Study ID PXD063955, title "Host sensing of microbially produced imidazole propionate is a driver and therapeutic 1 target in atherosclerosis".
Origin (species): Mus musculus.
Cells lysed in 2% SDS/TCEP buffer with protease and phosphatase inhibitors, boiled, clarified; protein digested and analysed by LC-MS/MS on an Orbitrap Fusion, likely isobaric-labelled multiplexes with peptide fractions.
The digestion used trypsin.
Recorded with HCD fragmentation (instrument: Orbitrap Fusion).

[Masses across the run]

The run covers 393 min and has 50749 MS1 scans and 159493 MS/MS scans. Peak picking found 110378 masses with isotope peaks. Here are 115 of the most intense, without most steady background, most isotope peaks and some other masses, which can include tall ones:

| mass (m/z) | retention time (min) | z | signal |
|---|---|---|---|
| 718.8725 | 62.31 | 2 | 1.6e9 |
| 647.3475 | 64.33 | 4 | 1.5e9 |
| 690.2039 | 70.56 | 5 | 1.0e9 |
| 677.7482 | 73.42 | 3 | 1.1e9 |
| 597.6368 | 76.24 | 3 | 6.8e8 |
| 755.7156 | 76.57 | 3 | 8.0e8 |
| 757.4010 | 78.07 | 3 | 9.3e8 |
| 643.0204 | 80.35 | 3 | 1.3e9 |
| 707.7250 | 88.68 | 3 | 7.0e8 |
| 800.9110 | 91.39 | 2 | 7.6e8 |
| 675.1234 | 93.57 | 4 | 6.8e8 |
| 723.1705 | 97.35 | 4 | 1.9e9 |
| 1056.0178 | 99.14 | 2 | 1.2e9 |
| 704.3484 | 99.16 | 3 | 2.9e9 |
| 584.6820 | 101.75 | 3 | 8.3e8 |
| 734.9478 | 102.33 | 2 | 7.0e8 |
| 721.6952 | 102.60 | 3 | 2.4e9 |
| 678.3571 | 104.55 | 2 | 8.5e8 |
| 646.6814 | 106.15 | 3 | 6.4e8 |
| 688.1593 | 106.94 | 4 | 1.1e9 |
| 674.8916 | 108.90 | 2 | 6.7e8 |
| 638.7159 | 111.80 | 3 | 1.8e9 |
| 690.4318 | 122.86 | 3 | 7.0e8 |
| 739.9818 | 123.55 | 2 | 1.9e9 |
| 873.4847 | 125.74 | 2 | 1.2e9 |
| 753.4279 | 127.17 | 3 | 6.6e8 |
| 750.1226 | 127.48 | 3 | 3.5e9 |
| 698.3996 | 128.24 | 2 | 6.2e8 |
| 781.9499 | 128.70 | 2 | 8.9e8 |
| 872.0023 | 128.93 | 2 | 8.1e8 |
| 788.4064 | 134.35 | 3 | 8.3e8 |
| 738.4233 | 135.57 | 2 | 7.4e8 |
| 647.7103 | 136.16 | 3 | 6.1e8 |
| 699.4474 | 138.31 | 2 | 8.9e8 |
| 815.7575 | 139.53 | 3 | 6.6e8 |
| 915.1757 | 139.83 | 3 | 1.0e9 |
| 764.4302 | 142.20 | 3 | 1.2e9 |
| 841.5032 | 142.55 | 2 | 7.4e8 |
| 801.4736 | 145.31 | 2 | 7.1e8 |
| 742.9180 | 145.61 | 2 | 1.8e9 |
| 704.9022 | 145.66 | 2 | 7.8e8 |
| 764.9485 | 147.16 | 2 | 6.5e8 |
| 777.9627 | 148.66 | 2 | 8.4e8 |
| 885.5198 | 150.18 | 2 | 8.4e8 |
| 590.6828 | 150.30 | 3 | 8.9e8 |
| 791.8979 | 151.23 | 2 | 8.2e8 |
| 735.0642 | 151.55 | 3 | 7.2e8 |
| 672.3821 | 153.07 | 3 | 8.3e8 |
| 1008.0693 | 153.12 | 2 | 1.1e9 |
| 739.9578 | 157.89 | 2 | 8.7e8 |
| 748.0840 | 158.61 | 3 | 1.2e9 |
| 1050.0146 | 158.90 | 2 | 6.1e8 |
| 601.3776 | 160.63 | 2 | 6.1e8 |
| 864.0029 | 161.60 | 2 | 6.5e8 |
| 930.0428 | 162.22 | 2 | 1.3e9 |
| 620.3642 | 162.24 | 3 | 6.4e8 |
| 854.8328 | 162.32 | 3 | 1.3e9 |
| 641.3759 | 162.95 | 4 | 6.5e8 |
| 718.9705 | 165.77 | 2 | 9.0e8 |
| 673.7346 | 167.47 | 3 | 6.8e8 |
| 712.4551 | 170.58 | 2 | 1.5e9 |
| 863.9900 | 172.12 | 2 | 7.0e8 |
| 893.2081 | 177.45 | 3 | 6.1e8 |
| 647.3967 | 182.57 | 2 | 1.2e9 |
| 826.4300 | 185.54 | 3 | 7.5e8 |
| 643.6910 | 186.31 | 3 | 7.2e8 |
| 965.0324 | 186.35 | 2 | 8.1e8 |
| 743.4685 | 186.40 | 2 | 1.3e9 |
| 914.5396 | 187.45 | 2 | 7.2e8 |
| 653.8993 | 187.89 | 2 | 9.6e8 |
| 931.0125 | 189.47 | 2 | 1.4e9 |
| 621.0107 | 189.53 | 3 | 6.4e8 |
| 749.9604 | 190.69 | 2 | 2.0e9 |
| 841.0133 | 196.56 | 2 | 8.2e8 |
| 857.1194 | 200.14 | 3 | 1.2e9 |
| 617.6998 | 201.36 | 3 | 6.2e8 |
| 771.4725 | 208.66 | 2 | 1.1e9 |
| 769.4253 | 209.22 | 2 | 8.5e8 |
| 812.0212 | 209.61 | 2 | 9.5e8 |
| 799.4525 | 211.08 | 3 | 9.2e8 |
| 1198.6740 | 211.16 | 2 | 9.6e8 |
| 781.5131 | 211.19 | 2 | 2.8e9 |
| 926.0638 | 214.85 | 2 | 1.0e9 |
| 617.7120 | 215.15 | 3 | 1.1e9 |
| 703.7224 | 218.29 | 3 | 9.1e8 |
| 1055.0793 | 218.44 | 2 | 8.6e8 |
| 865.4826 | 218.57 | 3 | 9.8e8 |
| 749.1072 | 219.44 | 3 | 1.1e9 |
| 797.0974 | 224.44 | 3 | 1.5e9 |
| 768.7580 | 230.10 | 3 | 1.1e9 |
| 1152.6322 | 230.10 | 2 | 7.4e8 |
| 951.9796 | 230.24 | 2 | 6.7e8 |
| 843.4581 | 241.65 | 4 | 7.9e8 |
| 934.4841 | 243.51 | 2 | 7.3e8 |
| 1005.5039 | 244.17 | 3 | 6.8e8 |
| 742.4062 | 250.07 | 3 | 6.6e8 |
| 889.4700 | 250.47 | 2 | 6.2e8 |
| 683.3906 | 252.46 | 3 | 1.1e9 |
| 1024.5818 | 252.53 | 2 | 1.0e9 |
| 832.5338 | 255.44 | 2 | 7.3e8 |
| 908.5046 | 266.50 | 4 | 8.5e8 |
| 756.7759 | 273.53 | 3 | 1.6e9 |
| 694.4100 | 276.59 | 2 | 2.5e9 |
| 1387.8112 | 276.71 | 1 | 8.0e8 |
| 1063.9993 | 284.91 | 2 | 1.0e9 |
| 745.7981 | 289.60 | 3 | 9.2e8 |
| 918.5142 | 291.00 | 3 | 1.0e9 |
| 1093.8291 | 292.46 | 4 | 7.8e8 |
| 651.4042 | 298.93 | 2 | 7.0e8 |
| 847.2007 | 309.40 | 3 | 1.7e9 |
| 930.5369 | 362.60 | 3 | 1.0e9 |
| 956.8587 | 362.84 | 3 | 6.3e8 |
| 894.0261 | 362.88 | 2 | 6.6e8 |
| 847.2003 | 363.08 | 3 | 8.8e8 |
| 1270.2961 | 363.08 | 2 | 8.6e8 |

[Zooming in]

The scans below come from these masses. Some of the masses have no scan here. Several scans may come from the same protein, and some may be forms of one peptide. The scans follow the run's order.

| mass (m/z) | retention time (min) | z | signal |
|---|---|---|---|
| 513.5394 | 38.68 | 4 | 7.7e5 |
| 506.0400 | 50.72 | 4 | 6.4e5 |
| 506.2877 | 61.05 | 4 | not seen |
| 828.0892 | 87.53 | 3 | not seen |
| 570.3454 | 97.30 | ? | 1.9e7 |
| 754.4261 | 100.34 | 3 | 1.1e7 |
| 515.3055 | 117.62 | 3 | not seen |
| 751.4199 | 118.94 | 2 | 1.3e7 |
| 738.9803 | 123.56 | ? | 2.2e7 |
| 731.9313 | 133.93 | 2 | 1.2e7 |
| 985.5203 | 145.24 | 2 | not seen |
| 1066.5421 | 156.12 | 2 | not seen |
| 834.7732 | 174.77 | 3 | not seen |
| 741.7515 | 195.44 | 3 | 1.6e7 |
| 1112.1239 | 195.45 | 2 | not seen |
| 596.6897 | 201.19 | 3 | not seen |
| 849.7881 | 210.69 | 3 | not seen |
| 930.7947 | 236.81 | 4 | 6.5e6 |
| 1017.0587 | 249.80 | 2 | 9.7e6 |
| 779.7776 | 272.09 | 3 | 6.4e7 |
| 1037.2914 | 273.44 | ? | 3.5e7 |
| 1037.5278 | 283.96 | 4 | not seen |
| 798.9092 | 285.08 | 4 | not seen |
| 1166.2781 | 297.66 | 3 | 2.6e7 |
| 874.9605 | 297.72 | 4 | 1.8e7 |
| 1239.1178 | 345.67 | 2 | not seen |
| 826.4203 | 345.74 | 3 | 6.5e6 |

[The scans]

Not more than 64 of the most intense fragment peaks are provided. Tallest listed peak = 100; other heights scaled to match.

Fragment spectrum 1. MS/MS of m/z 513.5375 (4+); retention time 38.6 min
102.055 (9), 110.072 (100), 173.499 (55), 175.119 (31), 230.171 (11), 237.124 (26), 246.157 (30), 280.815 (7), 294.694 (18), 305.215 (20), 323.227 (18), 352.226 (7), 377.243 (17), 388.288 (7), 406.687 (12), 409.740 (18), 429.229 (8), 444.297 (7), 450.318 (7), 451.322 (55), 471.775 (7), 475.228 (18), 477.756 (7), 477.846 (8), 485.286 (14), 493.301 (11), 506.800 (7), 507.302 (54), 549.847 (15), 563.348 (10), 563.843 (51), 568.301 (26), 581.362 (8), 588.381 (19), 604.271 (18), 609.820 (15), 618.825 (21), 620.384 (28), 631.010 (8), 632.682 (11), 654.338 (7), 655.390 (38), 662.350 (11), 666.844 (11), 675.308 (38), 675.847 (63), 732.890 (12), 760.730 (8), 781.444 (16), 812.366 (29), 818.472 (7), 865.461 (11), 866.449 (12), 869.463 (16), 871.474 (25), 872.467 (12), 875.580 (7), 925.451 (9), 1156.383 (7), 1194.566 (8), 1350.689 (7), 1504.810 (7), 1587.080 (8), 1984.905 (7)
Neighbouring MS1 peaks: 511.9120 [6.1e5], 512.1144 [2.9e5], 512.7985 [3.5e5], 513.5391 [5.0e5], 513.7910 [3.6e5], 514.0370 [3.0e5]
Best match: (tmtpro)-RLEDTSETNLHK(tmtpro)
Certainty: very strong
From: Ubiquinol-cytochrome c reductase complex assembly factor 5 (Uqcc5, Q8C1Q6)
Ion assignments: {"102.06": "imm. E", "110.07": "imm. H", "294.69": "y2^2", "305.22": "intact tag", "352.23": "b3^2", "409.74": "b4^2", "451.32": "y1", "568.30": "b7^2", "588.38": "y2", "609.82": "b8-H2O^2", "618.83": "b8^2", "666.84": "b9-H2O^2", "675.85": "b9^2", "818.47": "b4", "1350.69": "b9"}

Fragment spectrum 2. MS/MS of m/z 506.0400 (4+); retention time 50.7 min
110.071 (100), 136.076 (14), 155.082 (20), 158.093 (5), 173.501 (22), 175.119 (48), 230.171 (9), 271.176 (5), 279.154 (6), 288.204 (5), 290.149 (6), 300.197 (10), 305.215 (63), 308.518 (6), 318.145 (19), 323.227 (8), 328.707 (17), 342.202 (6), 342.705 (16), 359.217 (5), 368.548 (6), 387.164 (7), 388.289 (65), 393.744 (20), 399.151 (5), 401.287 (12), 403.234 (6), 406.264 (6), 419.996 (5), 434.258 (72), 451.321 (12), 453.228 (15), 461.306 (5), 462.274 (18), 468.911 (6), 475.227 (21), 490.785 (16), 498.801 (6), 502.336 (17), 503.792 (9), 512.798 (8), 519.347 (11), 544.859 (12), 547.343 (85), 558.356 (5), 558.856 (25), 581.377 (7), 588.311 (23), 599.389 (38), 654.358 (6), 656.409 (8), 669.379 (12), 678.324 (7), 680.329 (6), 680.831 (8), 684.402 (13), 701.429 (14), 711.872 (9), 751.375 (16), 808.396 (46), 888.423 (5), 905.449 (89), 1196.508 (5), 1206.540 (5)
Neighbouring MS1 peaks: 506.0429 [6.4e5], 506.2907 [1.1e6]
Best match: (tmtpro)-EIHK(tmtpro)PGYLANDR
Certainty: very strong
From: Radixin (Rdx, P26043)
Ion assignments: {"110.07": "imm. H", "136.08": "imm. Y", "155.08": "internal PG", "158.09": "y1-NH3", "175.12": "y1", "290.15": "y2", "305.22": "intact tag", "318.15": "internal PGY", "342.71": "b3^2", "387.16": "y3-NH3", "406.26": "a1", "434.26": "b1", "453.23": "y8^2", "475.23": "y4", "519.35": "a2", "547.34": "b2", "558.86": "b4^2", "588.31": "y5", "656.41": "a3", "669.38": "y9^2", "684.40": "b3", "751.38": "y6", "808.40": "y7", "888.42": "y8-NH3", "905.45": "y8"}

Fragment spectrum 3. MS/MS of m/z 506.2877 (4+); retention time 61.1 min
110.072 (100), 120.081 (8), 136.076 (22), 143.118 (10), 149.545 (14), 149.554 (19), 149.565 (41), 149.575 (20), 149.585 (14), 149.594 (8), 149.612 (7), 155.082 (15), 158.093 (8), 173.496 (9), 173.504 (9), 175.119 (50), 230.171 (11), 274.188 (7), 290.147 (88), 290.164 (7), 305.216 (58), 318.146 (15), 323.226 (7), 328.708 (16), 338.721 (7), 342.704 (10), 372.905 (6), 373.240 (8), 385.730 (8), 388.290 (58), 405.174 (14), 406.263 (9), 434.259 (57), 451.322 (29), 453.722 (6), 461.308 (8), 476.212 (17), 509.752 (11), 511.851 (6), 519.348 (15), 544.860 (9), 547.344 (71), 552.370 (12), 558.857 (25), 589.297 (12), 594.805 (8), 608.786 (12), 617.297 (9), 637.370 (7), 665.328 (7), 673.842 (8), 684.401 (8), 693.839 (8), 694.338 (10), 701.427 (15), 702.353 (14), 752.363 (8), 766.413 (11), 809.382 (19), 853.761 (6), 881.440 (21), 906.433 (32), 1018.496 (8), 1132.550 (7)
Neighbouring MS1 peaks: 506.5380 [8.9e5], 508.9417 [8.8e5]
Against scan 2, the neutral mass is about 0.99 Da heavier. Shared peaks include that scan's b1, b2, b3, b3^2, b4^2, y1 and y2. Shifted by that mass: scan 2's y4 to 476.21, y5 to 589.30, y6 to 752.36, y7 to 809.38, y8 to 906.43.
Best match: (tmtpro)-EIHK(tmtpro)PGYLAN(deam)DR
Certainty: very strong
From: Radixin (Rdx, P26043)
Ion assignments: {"110.07": "imm. H", "136.08": "imm. Y", "155.08": "internal PG", "158.09": "y1-NH3", "175.12": "y1", "290.15": "y2", "305.22": "intact tag", "318.15": "internal PGY", "342.70": "b3^2", "372.91": "b4^3", "373.24": "b4^3 13C", "405.17": "y3", "406.26": "a1", "434.26": "b1", "453.72": "y8^2", "476.21": "y4", "519.35": "a2", "547.34": "b2", "558.86": "b4^2", "589.30": "y5", "617.30": "internal PGYLAN(deam)", "684.40": "b3", "752.36": "y6", "809.38": "y7", "906.43": "y8"}

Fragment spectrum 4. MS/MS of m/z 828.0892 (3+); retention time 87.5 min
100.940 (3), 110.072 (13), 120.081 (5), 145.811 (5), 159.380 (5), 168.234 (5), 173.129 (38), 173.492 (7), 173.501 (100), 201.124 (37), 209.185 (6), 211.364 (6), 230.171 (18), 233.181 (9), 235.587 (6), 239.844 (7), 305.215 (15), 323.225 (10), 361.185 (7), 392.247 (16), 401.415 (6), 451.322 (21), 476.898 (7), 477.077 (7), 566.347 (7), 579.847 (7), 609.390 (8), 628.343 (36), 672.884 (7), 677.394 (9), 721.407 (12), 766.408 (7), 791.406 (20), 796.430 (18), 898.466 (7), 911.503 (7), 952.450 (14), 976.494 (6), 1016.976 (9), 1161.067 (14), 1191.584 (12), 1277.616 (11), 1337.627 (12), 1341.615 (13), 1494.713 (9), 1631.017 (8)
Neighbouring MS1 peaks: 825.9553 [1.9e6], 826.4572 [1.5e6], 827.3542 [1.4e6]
Best match: (tmtpro)-SWVC(cam)DGEADC(cam)K(tmtpro)DK(tmtpro)
Certainty: very strong
From: Low-density lipoprotein receptor (Ldlr, P35951)
Ion assignments: {"305.22": "intact tag", "392.25": "b1", "451.32": "y1", "566.35": "y2", "579.85": "y4^2", "628.34": "y5-H2O^2", "672.88": "y6^2", "677.39": "b3", "952.45": "b5"}

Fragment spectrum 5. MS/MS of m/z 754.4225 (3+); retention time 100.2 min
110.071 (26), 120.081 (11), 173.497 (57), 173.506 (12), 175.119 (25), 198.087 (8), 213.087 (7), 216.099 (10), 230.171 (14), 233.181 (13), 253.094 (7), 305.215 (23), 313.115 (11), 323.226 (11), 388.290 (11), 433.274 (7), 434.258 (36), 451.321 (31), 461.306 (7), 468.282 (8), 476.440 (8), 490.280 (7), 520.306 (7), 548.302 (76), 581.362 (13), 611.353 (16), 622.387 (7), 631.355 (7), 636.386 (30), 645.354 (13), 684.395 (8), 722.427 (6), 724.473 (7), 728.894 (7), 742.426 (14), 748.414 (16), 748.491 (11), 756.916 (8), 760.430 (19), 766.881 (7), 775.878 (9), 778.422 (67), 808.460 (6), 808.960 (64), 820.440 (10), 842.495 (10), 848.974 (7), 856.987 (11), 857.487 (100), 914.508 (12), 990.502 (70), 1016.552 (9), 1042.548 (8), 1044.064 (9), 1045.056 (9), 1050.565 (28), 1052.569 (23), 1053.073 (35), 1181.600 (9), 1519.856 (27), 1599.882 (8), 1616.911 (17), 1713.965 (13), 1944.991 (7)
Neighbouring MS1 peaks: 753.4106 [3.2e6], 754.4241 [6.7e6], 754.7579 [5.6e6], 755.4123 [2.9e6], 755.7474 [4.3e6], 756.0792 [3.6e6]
Best match: (tmtpro)-ENPPPK(tmtpro)PDFSQLQR
Certainty: very strong
From: Histone chaperone ASF1B (Asf1b, Q9DAP7)
Ion assignments: {"120.08": "imm. F", "175.12": "y1", "198.09": "internal SQ-H2O", "213.09": "internal PD", "216.10": "internal SQ", "305.22": "intact tag", "434.26": "b1", "520.31": "a2", "548.30": "b2", "631.36": "y5", "636.39": "b6^2", "645.35": "b3", "724.47": "internal PPPK(tmtpro)", "742.43": "b8^2", "748.41": "p-H2O^3", "760.43": "y10^2", "778.42": "y6", "808.96": "y11^2", "848.97": "y12-NH3^2", "857.49": "y12^2", "914.51": "y13^2", "990.50": "y8", "1519.86": "y10", "1599.88": "y11-NH3", "1616.91": "y11", "1713.97": "y12"}

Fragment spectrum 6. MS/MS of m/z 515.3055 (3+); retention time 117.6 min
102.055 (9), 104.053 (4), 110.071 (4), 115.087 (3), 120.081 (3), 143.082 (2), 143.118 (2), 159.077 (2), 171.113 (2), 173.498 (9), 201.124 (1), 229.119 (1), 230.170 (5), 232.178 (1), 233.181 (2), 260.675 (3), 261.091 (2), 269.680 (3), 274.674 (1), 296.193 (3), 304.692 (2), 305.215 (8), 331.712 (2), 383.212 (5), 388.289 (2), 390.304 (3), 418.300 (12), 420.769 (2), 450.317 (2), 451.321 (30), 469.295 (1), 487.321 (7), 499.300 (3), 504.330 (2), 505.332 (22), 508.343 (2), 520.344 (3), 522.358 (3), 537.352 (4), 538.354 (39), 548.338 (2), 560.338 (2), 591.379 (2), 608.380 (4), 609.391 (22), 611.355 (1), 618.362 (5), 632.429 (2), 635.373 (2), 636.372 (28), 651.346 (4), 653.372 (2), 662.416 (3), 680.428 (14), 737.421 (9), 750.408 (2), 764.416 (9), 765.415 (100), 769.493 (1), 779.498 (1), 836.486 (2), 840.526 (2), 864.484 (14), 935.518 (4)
Best match: (tmtpro)-ISMEVAASK(tmtpro)
Certainty: very strong
From: 1-acyl-sn-glycerol-3-phosphate acyltransferase gamma (Agpat3, Q9D517)
Ion assignments: {"102.06": "imm. E", "104.05": "imm. M", "115.09": "internal AA-CO", "143.08": "internal AA", "143.12": "internal VA-CO", "159.08": "internal AS", "171.11": "internal VA", "201.12": "internal EV-CO", "229.12": "internal EV", "260.68": "y2-H2O^2", "261.09": "internal ME", "269.68": "y2^2", "296.19": "y3-H2O^2", "305.22": "intact tag", "331.71": "y4-H2O^2", "390.30": "a1", "418.30": "b1", "451.32": "y1", "487.32": "b2-H2O", "505.33": "b2", "520.34": "y2-H2O", "538.35": "y2", "591.38": "y3-H2O", "608.38": "a3", "609.39": "y3", "618.36": "b3-H2O", "636.37": "b3", "662.42": "y4-H2O", "680.43": "y4", "737.42": "a4", "765.42": "b4", "779.50": "y5", "836.49": "a5", "864.48": "b5", "935.52": "b6"}

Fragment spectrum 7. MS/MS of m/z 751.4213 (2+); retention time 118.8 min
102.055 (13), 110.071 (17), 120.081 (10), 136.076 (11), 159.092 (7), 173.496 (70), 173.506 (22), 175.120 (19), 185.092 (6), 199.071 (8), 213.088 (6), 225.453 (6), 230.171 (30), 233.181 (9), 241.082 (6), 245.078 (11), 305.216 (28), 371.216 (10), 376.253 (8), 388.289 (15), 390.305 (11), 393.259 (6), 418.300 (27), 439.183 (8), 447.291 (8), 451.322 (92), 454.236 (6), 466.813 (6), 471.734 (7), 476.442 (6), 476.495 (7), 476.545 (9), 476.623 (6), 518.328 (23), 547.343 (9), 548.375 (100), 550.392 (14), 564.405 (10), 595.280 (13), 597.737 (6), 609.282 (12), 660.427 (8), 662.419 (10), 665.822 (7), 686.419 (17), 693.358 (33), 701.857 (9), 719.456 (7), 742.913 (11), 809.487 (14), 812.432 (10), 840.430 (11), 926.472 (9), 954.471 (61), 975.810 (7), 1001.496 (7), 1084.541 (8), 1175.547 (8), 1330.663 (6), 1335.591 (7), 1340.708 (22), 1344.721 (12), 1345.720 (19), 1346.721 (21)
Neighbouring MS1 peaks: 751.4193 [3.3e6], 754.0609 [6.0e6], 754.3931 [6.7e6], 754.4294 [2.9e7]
Best match: (tmtpro)-LC(cam)DFNPK(tmtpro)
Certainty: very strong
From: Clathrin light chain A (Clta, O08585) (or a close relative)
Ion assignments: {"120.08": "imm. F", "305.22": "intact tag", "390.31": "a1", "418.30": "b1", "451.32": "y1", "548.38": "y2", "662.42": "y3", "693.36": "b3", "742.91": "p-NH3^2", "809.49": "y4", "812.43": "a4", "840.43": "b4", "926.47": "a5", "954.47": "b5", "1084.54": "y6"}

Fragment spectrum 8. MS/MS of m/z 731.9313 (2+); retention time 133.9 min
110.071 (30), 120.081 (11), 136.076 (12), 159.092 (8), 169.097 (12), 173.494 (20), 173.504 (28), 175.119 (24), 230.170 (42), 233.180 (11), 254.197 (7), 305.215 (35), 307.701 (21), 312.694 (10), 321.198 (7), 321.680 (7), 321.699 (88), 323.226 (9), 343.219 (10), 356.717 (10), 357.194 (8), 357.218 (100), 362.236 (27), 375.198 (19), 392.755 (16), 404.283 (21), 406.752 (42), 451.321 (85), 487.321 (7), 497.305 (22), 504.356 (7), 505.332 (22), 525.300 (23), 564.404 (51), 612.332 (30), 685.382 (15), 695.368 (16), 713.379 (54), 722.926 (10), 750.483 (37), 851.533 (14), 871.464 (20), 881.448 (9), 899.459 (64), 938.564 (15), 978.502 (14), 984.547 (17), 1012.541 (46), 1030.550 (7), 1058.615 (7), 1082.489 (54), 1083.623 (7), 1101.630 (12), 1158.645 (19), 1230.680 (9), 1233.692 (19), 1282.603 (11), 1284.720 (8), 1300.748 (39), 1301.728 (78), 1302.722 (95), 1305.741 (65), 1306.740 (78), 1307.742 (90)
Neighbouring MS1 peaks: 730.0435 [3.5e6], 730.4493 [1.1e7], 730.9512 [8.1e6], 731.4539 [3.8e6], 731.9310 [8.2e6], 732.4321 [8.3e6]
Best match: (tmtpro)-GYSTWLK(tmtpro)
Certainty: very strong
From: Radixin (Rdx, P26043)
Ion assignments: {"136.08": "imm. Y", "159.09": "imm. W", "305.22": "intact tag", "362.24": "b1", "451.32": "y1", "497.31": "a2", "525.30": "b2", "564.40": "y2", "612.33": "b3", "685.38": "a4", "695.37": "b4-H2O", "713.38": "b4", "722.93": "p-H2O^2", "750.48": "y3", "851.53": "y4", "871.46": "a5", "881.45": "b5-H2O", "899.46": "b5", "938.56": "y5", "984.55": "a6", "1012.54": "b6", "1083.62": "y6-H2O", "1101.63": "y6"}

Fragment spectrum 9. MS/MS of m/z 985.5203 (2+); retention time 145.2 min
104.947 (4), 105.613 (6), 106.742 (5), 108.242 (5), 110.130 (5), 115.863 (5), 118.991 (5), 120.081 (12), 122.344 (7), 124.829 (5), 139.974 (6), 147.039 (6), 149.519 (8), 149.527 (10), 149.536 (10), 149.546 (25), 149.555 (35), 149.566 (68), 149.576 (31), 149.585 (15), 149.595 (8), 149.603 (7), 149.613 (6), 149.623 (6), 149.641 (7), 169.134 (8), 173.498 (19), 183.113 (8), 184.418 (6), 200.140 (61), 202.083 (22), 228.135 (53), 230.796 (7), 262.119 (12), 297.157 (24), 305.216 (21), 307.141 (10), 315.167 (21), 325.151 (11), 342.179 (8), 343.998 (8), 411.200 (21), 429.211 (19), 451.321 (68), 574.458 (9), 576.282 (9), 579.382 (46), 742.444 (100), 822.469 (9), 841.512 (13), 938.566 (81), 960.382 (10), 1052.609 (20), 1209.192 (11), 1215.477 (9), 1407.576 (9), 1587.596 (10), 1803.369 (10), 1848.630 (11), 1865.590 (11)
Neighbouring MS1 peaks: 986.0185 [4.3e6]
Best match: NINSINFDNPVYQK(tmtpro)
Certainty: very strong
From: Low-density lipoprotein receptor (Ldlr, P35951)
Ion assignments: {"120.08": "imm. F", "200.14": "a2", "202.08": "internal NS", "228.14": "b2", "262.12": "internal NF", "297.16": "internal INS-H2O", "305.22": "intact tag", "315.17": "internal INS", "325.15": "b3-NH3", "342.18": "b3", "411.20": "b4-H2O", "429.21": "b4", "451.32": "y1", "579.38": "y2", "742.44": "y3", "841.51": "y4", "938.57": "y5", "1052.61": "y6"}

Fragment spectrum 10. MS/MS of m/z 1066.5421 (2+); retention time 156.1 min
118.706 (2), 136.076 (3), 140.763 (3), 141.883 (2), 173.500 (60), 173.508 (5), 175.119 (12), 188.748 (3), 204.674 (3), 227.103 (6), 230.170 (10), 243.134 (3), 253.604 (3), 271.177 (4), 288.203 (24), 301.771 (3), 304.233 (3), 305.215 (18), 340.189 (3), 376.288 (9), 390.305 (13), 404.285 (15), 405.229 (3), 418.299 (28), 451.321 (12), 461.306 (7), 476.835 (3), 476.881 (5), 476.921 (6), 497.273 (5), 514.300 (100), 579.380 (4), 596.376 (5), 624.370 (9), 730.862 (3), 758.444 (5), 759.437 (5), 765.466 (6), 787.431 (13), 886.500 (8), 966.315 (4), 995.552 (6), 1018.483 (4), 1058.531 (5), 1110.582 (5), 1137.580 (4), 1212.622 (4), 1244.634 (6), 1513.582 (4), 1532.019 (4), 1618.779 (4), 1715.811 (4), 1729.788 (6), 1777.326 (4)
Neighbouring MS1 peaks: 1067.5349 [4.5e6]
Best match: (tmtpro)-VGYYVNNEYPDPELR
Certainty: strong
From: Histone chaperone ASF1B (Asf1b, Q9DAP7)
Ion assignments: {"136.08": "imm. Y", "175.12": "y1", "227.10": "internal PE", "243.13": "internal EL", "271.18": "y2-NH3", "288.20": "y2", "305.22": "intact tag", "340.19": "internal PEL", "376.29": "a1", "404.29": "b1", "461.31": "b2", "497.27": "y4-NH3", "514.30": "y4", "596.38": "a3", "624.37": "b3", "759.44": "a4", "787.43": "b4", "886.50": "b5", "1018.48": "y8", "1618.78": "b11", "1715.81": "b12"}

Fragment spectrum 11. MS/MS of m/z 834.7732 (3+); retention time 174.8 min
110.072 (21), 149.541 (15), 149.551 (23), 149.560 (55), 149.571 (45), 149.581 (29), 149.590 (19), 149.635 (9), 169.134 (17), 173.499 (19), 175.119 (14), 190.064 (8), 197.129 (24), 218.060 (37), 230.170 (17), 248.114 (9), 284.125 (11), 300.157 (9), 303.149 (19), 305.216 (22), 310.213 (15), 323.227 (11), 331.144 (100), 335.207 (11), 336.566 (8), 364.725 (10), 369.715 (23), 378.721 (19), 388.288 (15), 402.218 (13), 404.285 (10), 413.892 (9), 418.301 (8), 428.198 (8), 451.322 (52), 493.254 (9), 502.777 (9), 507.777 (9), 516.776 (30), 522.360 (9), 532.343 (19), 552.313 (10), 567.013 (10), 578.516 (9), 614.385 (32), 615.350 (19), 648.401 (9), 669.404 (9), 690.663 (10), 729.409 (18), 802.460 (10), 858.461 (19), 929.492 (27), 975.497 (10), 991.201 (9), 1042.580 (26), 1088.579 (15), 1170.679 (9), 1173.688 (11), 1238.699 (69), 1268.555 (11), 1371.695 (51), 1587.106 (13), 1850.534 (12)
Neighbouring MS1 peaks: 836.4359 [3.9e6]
Best match: (tmtpro)-VQHSFEVPGELTQMPTIER
Certainty: very strong
From: Caspase-12 (Casp12, O08736)
Ion assignments: {"110.07": "imm. H", "175.12": "y1", "284.13": "internal PGE", "300.16": "internal GEL", "305.22": "intact tag", "335.21": "b3^2", "369.72": "b4-H2O^2", "378.72": "b4^2", "404.29": "b1", "507.78": "b6-H2O^2", "516.78": "b6^2", "532.34": "b2", "615.35": "y5", "669.40": "b3", "975.50": "y8", "1088.58": "y9", "1371.70": "y12"}

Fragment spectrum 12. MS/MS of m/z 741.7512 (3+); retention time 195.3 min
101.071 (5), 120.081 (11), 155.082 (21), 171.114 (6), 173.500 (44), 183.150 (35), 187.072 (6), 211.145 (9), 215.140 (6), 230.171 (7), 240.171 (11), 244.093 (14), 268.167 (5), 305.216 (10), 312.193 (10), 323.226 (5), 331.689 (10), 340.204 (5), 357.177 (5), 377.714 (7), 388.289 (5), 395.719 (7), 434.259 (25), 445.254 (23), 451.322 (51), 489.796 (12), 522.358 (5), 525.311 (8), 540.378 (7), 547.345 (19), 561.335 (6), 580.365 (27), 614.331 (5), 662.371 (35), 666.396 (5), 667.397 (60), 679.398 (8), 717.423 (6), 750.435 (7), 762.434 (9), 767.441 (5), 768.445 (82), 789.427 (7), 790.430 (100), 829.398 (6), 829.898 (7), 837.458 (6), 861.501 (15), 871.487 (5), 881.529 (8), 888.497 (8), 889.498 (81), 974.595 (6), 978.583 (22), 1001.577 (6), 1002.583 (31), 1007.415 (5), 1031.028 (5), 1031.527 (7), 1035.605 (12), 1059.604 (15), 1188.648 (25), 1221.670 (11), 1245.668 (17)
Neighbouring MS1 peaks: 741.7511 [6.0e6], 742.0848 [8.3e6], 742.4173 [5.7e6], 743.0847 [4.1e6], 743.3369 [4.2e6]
Best match: (tmtpro)-EIDQVLGEGPITSEK(tmtpro)
Certainty: very strong
From: Cytochrome P450 20A1 (Cyp20a1, Q8BKE6)
Ion assignments: {"101.07": "imm. Q", "155.08": "internal GP", "171.11": "internal LG", "183.15": "internal PI-CO", "187.07": "internal GE", "211.15": "internal PI", "215.14": "internal IT", "244.09": "internal DQ", "268.17": "internal GPI", "305.22": "intact tag", "312.19": "internal PIT", "357.18": "internal IDQ", "434.26": "b1", "451.32": "y1", "489.80": "y6^2", "547.35": "b2", "580.37": "y2", "662.37": "b3", "667.40": "y3", "750.44": "y4-H2O", "762.43": "a4", "768.45": "y4", "790.43": "b4", "861.50": "a5", "871.49": "b5-H2O", "881.53": "y5", "889.50": "b5", "974.60": "a6", "978.58": "y6", "1002.58": "b6", "1035.61": "y7", "1059.60": "b7", "1188.65": "b8", "1221.67": "y9", "1245.67": "b9"}

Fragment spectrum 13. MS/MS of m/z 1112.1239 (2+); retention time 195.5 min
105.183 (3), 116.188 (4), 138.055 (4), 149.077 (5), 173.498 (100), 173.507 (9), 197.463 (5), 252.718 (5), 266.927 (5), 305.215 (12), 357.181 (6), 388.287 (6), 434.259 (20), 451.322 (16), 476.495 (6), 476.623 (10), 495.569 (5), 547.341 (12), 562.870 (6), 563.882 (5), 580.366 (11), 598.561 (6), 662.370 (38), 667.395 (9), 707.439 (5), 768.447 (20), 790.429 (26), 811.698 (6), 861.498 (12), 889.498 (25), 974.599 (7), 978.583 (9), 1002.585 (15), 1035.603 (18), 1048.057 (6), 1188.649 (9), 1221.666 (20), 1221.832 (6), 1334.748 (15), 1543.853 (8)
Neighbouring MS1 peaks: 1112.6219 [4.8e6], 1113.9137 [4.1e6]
Same neutral mass as scan 12, at another charge and at about the same time. Shared peaks include that scan's b8, y1, y2, y3, y4, y6, y7 and y9.
Best match: (tmtpro)-EIDQVLGEGPITSEK(tmtpro)
Certainty: very strong
From: Cytochrome P450 20A1 (Cyp20a1, Q8BKE6)
Ion assignments: {"305.22": "intact tag", "357.18": "internal IDQ", "434.26": "b1", "451.32": "y1", "547.34": "b2", "580.37": "y2", "662.37": "b3", "667.40": "y3", "768.45": "y4", "790.43": "b4", "861.50": "a5", "889.50": "b5", "978.58": "y6", "1002.59": "b6", "1035.60": "y7", "1188.65": "b8", "1221.67": "y9", "1334.75": "y10"}

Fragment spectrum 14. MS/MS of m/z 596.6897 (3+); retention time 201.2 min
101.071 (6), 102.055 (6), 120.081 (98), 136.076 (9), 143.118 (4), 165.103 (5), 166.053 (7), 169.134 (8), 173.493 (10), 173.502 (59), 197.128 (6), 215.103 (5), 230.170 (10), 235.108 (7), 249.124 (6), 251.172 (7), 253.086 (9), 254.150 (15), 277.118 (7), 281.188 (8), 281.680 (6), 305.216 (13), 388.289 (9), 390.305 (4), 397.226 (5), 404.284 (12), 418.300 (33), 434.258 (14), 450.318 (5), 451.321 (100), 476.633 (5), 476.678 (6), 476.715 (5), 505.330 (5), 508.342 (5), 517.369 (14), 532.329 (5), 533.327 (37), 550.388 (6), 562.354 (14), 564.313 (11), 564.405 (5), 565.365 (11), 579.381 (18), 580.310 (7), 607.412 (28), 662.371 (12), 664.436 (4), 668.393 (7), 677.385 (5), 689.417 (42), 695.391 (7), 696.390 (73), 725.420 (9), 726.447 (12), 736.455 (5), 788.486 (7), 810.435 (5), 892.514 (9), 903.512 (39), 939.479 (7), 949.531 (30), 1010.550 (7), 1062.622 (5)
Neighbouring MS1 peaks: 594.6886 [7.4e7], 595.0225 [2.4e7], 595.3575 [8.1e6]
Best match: (tmtpro)-EVYPVGIFQK(tmtpro)
Certainty: very strong
From: Mitotic spindle assembly checkpoint protein MAD2B (Mad2l2, Q9D752)
Ion assignments: {"101.07": "imm. Q", "102.06": "imm. E", "120.08": "imm. F", "136.08": "imm. Y", "169.13": "internal PV-CO", "197.13": "internal PV", "254.15": "internal PVG", "281.68": "y2-NH3^2", "305.22": "intact tag", "434.26": "b1", "451.32": "y1", "505.33": "a2", "533.33": "b2", "562.35": "y2-NH3", "579.38": "y2", "668.39": "a3", "696.39": "b3", "726.45": "y3", "892.51": "b5", "949.53": "b6", "1062.62": "b7"}
Further peaks fit a co-eluting peptide: (tmtpro)-LVGDVDFEGVK(tmtpro) (3+), giving b2 517.37, y2 550.39, y3 607.41, b4 689.42, y4 736.46, b5 788.49, b6 903.51

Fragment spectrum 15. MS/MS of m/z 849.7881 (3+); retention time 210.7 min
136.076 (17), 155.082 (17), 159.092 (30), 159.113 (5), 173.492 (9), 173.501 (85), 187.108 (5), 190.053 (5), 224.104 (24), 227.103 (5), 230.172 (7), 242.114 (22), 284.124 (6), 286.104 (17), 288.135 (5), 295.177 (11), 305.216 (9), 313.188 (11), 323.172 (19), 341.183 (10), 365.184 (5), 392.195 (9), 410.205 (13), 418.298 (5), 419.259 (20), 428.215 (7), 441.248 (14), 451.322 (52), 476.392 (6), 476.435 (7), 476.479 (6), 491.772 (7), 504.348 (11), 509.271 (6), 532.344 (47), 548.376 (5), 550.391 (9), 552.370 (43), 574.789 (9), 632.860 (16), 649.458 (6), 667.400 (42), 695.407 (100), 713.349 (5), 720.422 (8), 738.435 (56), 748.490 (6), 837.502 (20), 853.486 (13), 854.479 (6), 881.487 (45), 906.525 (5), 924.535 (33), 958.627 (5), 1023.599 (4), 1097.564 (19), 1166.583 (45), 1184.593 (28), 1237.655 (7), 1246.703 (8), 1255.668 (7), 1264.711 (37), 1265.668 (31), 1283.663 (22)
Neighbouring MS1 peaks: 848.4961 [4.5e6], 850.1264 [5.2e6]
Best match: (tmtpro)-NIYWTDSVPGSVSVADTK(tmtpro)
Certainty: very strong
From: Low-density lipoprotein receptor (Ldlr, P35951)
Ion assignments: {"136.08": "imm. Y", "155.08": "internal PG", "159.09": "imm. W", "159.11": "internal SV-CO", "187.11": "internal SV", "224.10": "internal PGS-H2O", "242.11": "internal PGS", "288.14": "internal WT", "305.22": "intact tag", "341.18": "internal SVPG", "419.26": "b1", "428.22": "internal PGSVS", "451.32": "y1", "504.35": "a2", "532.34": "b2", "552.37": "y2", "632.86": "y10^2", "667.40": "y3", "695.41": "b3", "720.42": "y4-H2O", "738.44": "y4", "837.50": "y5", "881.49": "b4", "906.53": "y6-H2O", "924.54": "y6", "1023.60": "y7", "1097.56": "b6", "1166.58": "b7-H2O", "1184.59": "b7", "1246.70": "y10-H2O", "1255.67": "a8", "1264.71": "y10", "1283.66": "b8"}

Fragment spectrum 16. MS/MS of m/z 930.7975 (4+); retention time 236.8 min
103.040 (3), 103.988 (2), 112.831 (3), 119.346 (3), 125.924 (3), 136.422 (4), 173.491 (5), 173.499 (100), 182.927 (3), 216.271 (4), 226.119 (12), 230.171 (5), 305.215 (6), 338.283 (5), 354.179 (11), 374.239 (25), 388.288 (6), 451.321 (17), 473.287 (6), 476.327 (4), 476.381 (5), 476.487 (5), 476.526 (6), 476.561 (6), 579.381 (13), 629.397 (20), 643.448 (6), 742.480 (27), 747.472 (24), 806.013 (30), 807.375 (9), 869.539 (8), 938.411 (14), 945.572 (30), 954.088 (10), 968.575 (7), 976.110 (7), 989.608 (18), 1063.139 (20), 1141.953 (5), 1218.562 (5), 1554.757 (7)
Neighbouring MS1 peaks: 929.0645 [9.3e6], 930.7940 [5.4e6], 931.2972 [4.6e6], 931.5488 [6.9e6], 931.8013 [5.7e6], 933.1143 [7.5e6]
Best match: (tmtpro)-GPAVLPEPLK(tmtpro)PQAAFPQQPSLPTPAQK(tmtpro)
Certainty: strong
From: Synaptojanin-1 (Synj1, Q8CHC4)
Ion assignments: {"226.12": "internal PQ", "305.22": "intact tag", "354.18": "internal PQQ", "374.24": "y4^2", "451.32": "y1", "473.29": "y6^2", "579.38": "y2", "629.40": "b4", "643.45": "internal PLK(tmtpro)", "742.48": "b5", "747.47": "y4", "806.01": "b10^2", "869.54": "internal PEPLK(tmtpro)", "945.57": "y6", "954.09": "b13^2", "968.58": "b7", "989.61": "b14^2", "1063.14": "b15^2"}

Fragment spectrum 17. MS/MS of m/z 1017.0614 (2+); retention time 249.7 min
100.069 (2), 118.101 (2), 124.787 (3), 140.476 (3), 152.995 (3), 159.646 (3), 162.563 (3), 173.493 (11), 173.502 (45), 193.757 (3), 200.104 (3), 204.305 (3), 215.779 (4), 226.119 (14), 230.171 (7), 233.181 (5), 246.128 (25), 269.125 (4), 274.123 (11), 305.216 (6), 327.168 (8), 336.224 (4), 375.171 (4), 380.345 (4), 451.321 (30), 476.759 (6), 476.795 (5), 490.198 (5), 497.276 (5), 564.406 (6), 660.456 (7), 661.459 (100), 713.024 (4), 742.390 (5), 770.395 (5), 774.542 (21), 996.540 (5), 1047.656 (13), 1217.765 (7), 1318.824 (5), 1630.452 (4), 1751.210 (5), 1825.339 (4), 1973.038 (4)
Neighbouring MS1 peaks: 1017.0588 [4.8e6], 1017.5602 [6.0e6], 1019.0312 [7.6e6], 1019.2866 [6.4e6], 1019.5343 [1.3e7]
Best match: C(cam)ITDPQTGLC(cam)LLPLK(tmtpro)
Certainty: very strong
From: Plectin (Plec, Q9QXS1)
Ion assignments: {"226.12": "internal PQ", "246.13": "a2", "274.12": "b2", "305.22": "intact tag", "327.17": "internal PQT", "375.17": "b3", "451.32": "y1", "490.20": "b4", "497.28": "internal PQTGL", "564.41": "y2", "661.46": "y3", "774.54": "y4", "1047.66": "y6", "1217.77": "y8", "1318.82": "y9"}

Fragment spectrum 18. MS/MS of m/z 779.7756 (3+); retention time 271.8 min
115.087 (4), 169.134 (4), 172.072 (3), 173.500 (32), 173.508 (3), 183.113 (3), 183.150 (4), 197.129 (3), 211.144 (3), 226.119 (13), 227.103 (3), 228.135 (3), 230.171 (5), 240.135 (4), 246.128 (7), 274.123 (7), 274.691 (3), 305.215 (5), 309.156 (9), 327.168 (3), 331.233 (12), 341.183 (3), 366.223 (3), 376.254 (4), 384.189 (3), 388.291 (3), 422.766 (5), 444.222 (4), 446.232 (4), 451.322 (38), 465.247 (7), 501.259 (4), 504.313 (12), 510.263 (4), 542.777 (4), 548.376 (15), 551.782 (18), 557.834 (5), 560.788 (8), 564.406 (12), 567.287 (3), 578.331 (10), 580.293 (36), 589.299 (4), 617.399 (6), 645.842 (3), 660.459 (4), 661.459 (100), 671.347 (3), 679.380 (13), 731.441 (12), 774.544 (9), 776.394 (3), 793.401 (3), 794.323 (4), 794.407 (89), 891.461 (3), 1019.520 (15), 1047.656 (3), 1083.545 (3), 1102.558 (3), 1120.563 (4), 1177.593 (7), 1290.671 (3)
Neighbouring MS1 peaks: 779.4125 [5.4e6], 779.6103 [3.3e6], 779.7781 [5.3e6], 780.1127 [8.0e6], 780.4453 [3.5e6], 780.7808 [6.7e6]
Against scan 17, the neutral mass is about 304.20 Da heavier. Recurring here: that scan's y1, y2, y3, y4 and y6. Shifted by that mass: scan 17's b2 to 578.33, b3 to 679.38, b4 to 794.41.
Best match: (tmtpro)-C(cam)ITDPQTGLC(cam)LLPLK(tmtpro)
Certainty: very strong
From: Plectin (Plec, Q9QXS1)
Ion assignments: {"183.15": "internal LP-CO", "211.14": "internal LP", "226.12": "internal PQ", "246.13": "internal LC(cam)-CO", "274.12": "internal LC(cam)", "305.22": "intact tag", "309.16": "internal PQT-H2O", "327.17": "internal PQT", "331.23": "y3^2", "384.19": "internal PQTG", "451.32": "y1", "465.25": "b1", "564.41": "y2", "578.33": "b2", "661.46": "y3", "679.38": "b3", "774.54": "y4", "776.39": "b4-H2O", "794.41": "b4", "891.46": "b5", "1019.52": "b6", "1047.66": "y6", "1102.56": "b7-H2O", "1120.56": "b7", "1177.59": "b8", "1290.67": "b9"}

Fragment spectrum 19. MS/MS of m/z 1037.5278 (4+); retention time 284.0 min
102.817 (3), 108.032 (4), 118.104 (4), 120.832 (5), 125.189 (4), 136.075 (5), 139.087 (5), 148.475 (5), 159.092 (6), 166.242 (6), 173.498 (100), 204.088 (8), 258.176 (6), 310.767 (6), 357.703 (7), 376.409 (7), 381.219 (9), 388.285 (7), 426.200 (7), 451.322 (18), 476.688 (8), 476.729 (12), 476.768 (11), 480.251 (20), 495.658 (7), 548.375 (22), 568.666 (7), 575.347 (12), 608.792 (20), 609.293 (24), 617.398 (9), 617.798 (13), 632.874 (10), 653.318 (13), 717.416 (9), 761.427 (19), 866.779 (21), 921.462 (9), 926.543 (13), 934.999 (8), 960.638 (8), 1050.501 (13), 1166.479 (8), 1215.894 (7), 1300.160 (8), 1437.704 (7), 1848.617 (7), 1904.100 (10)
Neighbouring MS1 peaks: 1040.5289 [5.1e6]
Best match: (tmtpro)-GVNWC(cam)ETTALLPN(deam)GGC(cam)QYLC(cam)LPAPQIGPHSPK(tmtpro) as its M+2 isotope
Certainty: moderate
From: Low-density lipoprotein receptor (Ldlr, P35951), if the peptide is right
Ion assignments: {"136.08": "imm. Y", "159.09": "imm. W", "451.32": "y1", "548.38": "y2", "575.35": "b3", "617.40": "y3-H2O", "632.87": "y9^2", "761.43": "b4", "921.46": "b5", "926.54": "y6", "1050.50": "b6"}

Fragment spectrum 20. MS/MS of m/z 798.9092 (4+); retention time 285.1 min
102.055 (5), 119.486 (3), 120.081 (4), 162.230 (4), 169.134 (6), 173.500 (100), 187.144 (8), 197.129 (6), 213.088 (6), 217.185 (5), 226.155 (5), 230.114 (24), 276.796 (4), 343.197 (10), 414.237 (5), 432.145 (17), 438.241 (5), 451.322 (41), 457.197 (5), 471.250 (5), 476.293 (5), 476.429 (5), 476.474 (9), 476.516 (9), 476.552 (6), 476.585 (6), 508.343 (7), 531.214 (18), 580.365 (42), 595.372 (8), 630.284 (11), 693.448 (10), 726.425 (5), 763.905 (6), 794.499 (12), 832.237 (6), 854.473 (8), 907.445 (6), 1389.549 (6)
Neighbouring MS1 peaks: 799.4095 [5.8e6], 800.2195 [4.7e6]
Best match: TQLASWSDPTEETGPVAGILDTETLEK(tmtpro)
Certainty: strong
From: Plectin (Plec, Q9QXS1)
Ion assignments: {"102.06": "imm. E", "213.09": "b2-NH3", "230.11": "b2", "343.20": "b3", "414.24": "b4", "451.32": "y1", "457.20": "internal PTEE", "580.37": "y2", "693.45": "y3", "794.50": "y4"}

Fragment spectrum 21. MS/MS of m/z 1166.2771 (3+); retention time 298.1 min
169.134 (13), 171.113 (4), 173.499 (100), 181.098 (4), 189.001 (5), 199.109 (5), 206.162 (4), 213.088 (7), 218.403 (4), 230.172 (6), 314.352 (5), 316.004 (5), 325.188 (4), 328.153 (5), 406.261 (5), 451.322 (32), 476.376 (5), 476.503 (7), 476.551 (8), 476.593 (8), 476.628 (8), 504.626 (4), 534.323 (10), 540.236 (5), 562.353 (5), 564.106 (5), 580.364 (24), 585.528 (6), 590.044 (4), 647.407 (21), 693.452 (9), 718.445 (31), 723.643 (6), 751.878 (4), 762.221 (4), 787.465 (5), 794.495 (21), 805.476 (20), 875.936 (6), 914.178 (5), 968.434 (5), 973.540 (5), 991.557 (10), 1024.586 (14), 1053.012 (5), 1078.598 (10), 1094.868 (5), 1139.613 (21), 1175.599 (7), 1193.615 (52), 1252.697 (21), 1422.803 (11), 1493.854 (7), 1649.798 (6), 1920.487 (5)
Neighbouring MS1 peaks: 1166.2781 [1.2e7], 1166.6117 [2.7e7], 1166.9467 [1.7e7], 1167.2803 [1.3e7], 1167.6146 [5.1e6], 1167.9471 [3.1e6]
Relative to scan 20, the neutral mass is about 304.20 Da heavier. Recurring here: that scan's y1, y2, y3 and y4. Shifted by that mass: scan 20's b2 to 534.32, b3 to 647.41, b4 to 718.45.
Best match: (tmtpro)-TQLASWSDPTEETGPVAGILDTETLEK(tmtpro)
Certainty: very strong
From: Plectin (Plec, Q9QXS1)
Ion assignments: {"171.11": "internal VA", "181.10": "internal PT-H2O", "199.11": "internal PT", "213.09": "internal DP", "325.19": "internal GPVA", "328.15": "internal PTE", "406.26": "b1", "451.32": "y1", "534.32": "b2", "562.35": "y2-H2O", "580.36": "y2", "647.41": "b3", "693.45": "y3", "718.45": "b4", "787.47": "b5-H2O", "794.50": "y4", "805.48": "b5", "973.54": "b6-H2O", "991.56": "b6", "1024.59": "y6", "1078.60": "b7", "1139.61": "y7", "1175.60": "b8-H2O", "1193.62": "b8", "1252.70": "y8", "1422.80": "y10", "1493.85": "y11", "1649.80": "b12"}

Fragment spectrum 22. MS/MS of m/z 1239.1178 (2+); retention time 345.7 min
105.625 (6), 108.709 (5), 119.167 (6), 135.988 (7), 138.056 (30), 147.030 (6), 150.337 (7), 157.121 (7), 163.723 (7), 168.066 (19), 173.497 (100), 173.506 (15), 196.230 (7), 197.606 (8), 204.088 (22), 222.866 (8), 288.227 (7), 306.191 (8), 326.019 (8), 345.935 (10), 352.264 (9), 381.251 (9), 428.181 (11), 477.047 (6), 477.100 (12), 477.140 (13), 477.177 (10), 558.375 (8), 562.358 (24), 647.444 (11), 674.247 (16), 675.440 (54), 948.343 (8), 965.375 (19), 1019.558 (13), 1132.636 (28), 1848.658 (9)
Best match: (tmtpro)-SLGLPSC(cam)IPGLLPENSMDC(cam)I
Certainty: strong
From: Histone chaperone ASF1B (Asf1b, Q9DAP7)
Ion assignments: {"381.25": "internal LGLP", "428.18": "internal PENS", "562.36": "b3", "647.44": "a4", "674.25": "internal PENSMD", "675.44": "b4", "948.34": "y8-NH3", "965.38": "y8", "1019.56": "b7", "1132.64": "b8"}

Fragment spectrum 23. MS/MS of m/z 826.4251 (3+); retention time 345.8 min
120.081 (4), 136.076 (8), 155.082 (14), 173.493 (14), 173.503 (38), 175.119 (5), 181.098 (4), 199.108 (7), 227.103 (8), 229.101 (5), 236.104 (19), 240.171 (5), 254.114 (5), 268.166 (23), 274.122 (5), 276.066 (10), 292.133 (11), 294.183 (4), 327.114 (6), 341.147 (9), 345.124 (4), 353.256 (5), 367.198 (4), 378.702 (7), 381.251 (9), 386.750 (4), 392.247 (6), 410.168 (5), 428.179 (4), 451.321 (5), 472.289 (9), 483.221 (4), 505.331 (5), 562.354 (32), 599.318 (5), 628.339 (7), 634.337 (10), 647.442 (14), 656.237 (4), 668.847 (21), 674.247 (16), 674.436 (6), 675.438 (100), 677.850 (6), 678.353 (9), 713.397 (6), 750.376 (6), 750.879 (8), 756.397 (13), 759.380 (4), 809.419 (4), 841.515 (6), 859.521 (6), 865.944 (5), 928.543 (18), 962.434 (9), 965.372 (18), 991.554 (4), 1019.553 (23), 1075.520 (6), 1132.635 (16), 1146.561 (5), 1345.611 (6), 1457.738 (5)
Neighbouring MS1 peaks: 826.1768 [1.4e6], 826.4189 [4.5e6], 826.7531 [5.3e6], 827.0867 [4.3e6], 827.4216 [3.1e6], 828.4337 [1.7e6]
Same neutral mass as scan 22, at another charge and at about the same time. Shared peaks include scan 22's b3, b4, b7, b8 and y8.
Best match: (tmtpro)-SLGLPSC(cam)IPGLLPENSMDC(cam)I
Certainty: strong
From: Histone chaperone ASF1B (Asf1b, Q9DAP7)
Ion assignments: {"268.17": "internal GLP", "274.12": "y2-H2O", "292.13": "y2", "327.11": "internal PSC(cam)-H2O", "341.15": "internal PEN", "345.12": "internal PSC(cam)", "381.25": "internal LGLP", "392.25": "b1", "428.18": "internal PENS", "505.33": "b2", "562.35": "b3", "647.44": "a4", "674.25": "internal PENSMD", "675.44": "b4", "841.52": "b6-H2O", "859.52": "b6", "965.37": "y8", "991.55": "a7", "1019.55": "b7", "1132.64": "b8", "1345.61": "y12"}
Further peaks fit a co-eluting peptide: (tmtpro)-ADHQPLTEASYVNLPTIALC(cam)NTDSPLR (4+), giving y1 175.12, y4 472.29, b3 628.34, b4 756.40, y8 962.43, y9 1075.52, y10 1146.56, y13 1457.74

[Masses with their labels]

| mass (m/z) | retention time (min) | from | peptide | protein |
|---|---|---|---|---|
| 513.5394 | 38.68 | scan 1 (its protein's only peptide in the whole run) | (tmtpro)-RLEDTSETNLHK(tmtpro) | Uqcc5 (rests on one peptide) |
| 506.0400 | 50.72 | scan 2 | (tmtpro)-EIHK(tmtpro)PGYLANDR | Rdx |
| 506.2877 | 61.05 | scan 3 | (tmtpro)-EIHK(tmtpro)PGYLAN(deam)DR | Rdx |
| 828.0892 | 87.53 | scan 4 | (tmtpro)-SWVC(cam)DGEADC(cam)K(tmtpro)DK(tmtpro) | Ldlr |
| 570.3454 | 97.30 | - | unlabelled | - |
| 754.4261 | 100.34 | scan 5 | (tmtpro)-ENPPPK(tmtpro)PDFSQLQR | Asf1b |
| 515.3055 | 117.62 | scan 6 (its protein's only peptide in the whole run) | (tmtpro)-ISMEVAASK(tmtpro) | Agpat3 (rests on one peptide) |
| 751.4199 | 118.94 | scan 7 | (tmtpro)-LC(cam)DFNPK(tmtpro) | Clta (or a close relative) |
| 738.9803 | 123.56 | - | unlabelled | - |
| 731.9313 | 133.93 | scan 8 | (tmtpro)-GYSTWLK(tmtpro) | Rdx |
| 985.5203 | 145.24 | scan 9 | NINSINFDNPVYQK(tmtpro) | Ldlr |
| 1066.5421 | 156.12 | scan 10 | (tmtpro)-VGYYVNNEYPDPELR | Asf1b |
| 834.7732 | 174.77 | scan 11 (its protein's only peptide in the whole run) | (tmtpro)-VQHSFEVPGELTQMPTIER | Casp12 (rests on one peptide) |
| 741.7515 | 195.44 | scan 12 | (tmtpro)-EIDQVLGEGPITSEK(tmtpro) | Cyp20a1 |
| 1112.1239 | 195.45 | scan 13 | (tmtpro)-EIDQVLGEGPITSEK(tmtpro) | Cyp20a1 |
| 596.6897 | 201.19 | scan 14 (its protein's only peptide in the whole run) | (tmtpro)-EVYPVGIFQK(tmtpro) | Mad2l2 (rests on one peptide) |
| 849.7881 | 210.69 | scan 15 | (tmtpro)-NIYWTDSVPGSVSVADTK(tmtpro) | Ldlr |
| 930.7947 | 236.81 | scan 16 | (tmtpro)-GPAVLPEPLK(tmtpro)PQAAFPQQPSLPTPAQK(tmtpro) | Synj1 |
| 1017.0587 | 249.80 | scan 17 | C(cam)ITDPQTGLC(cam)LLPLK(tmtpro) | Plec |
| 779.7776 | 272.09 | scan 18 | (tmtpro)-C(cam)ITDPQTGLC(cam)LLPLK(tmtpro) | Plec |
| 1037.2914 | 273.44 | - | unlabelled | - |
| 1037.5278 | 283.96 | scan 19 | (tmtpro)-GVNWC(cam)ETTALLPN(deam)GGC(cam)QYLC(cam)LPAPQIGPHSPK(tmtpro) as its M+2 isotope (uncertain) | Ldlr, if the peptide is right |
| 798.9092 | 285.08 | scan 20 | TQLASWSDPTEETGPVAGILDTETLEK(tmtpro) | Plec |
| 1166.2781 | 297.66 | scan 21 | (tmtpro)-TQLASWSDPTEETGPVAGILDTETLEK(tmtpro) | Plec |
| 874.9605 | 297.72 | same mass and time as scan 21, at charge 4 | (tmtpro)-TQLASWSDPTEETGPVAGILDTETLEK(tmtpro) | Plec |
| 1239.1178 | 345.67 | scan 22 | (tmtpro)-SLGLPSC(cam)IPGLLPENSMDC(cam)I | Asf1b |
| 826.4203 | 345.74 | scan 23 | (tmtpro)-SLGLPSC(cam)IPGLLPENSMDC(cam)I | Asf1b |

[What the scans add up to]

- Scans 2, 3 and 8: 2 peptides of Radixin (Rdx, P26043). These scans cover residues 54-60 and 140-151 of its 583 residues.
- Scans 4, 9 and 15: 3 peptides of Low-density lipoprotein receptor (Ldlr, P35951). These scans cover residues 214-226, 487-504 and 819-832 of its 862 residues. Scan 19 may belong here too.
- Scans 5, 10, 22 and 23: 3 peptides of Histone chaperone ASF1B (Asf1b, Q9DAP7). These scans cover residues 109-137 and 183-202 of its 202 residues.
- Scans 17, 18, 20 and 21: 2 peptides of Plectin (Plec, Q9QXS1). These scans cover residues 4252-4266 and 4409-4435 of its 4691 residues.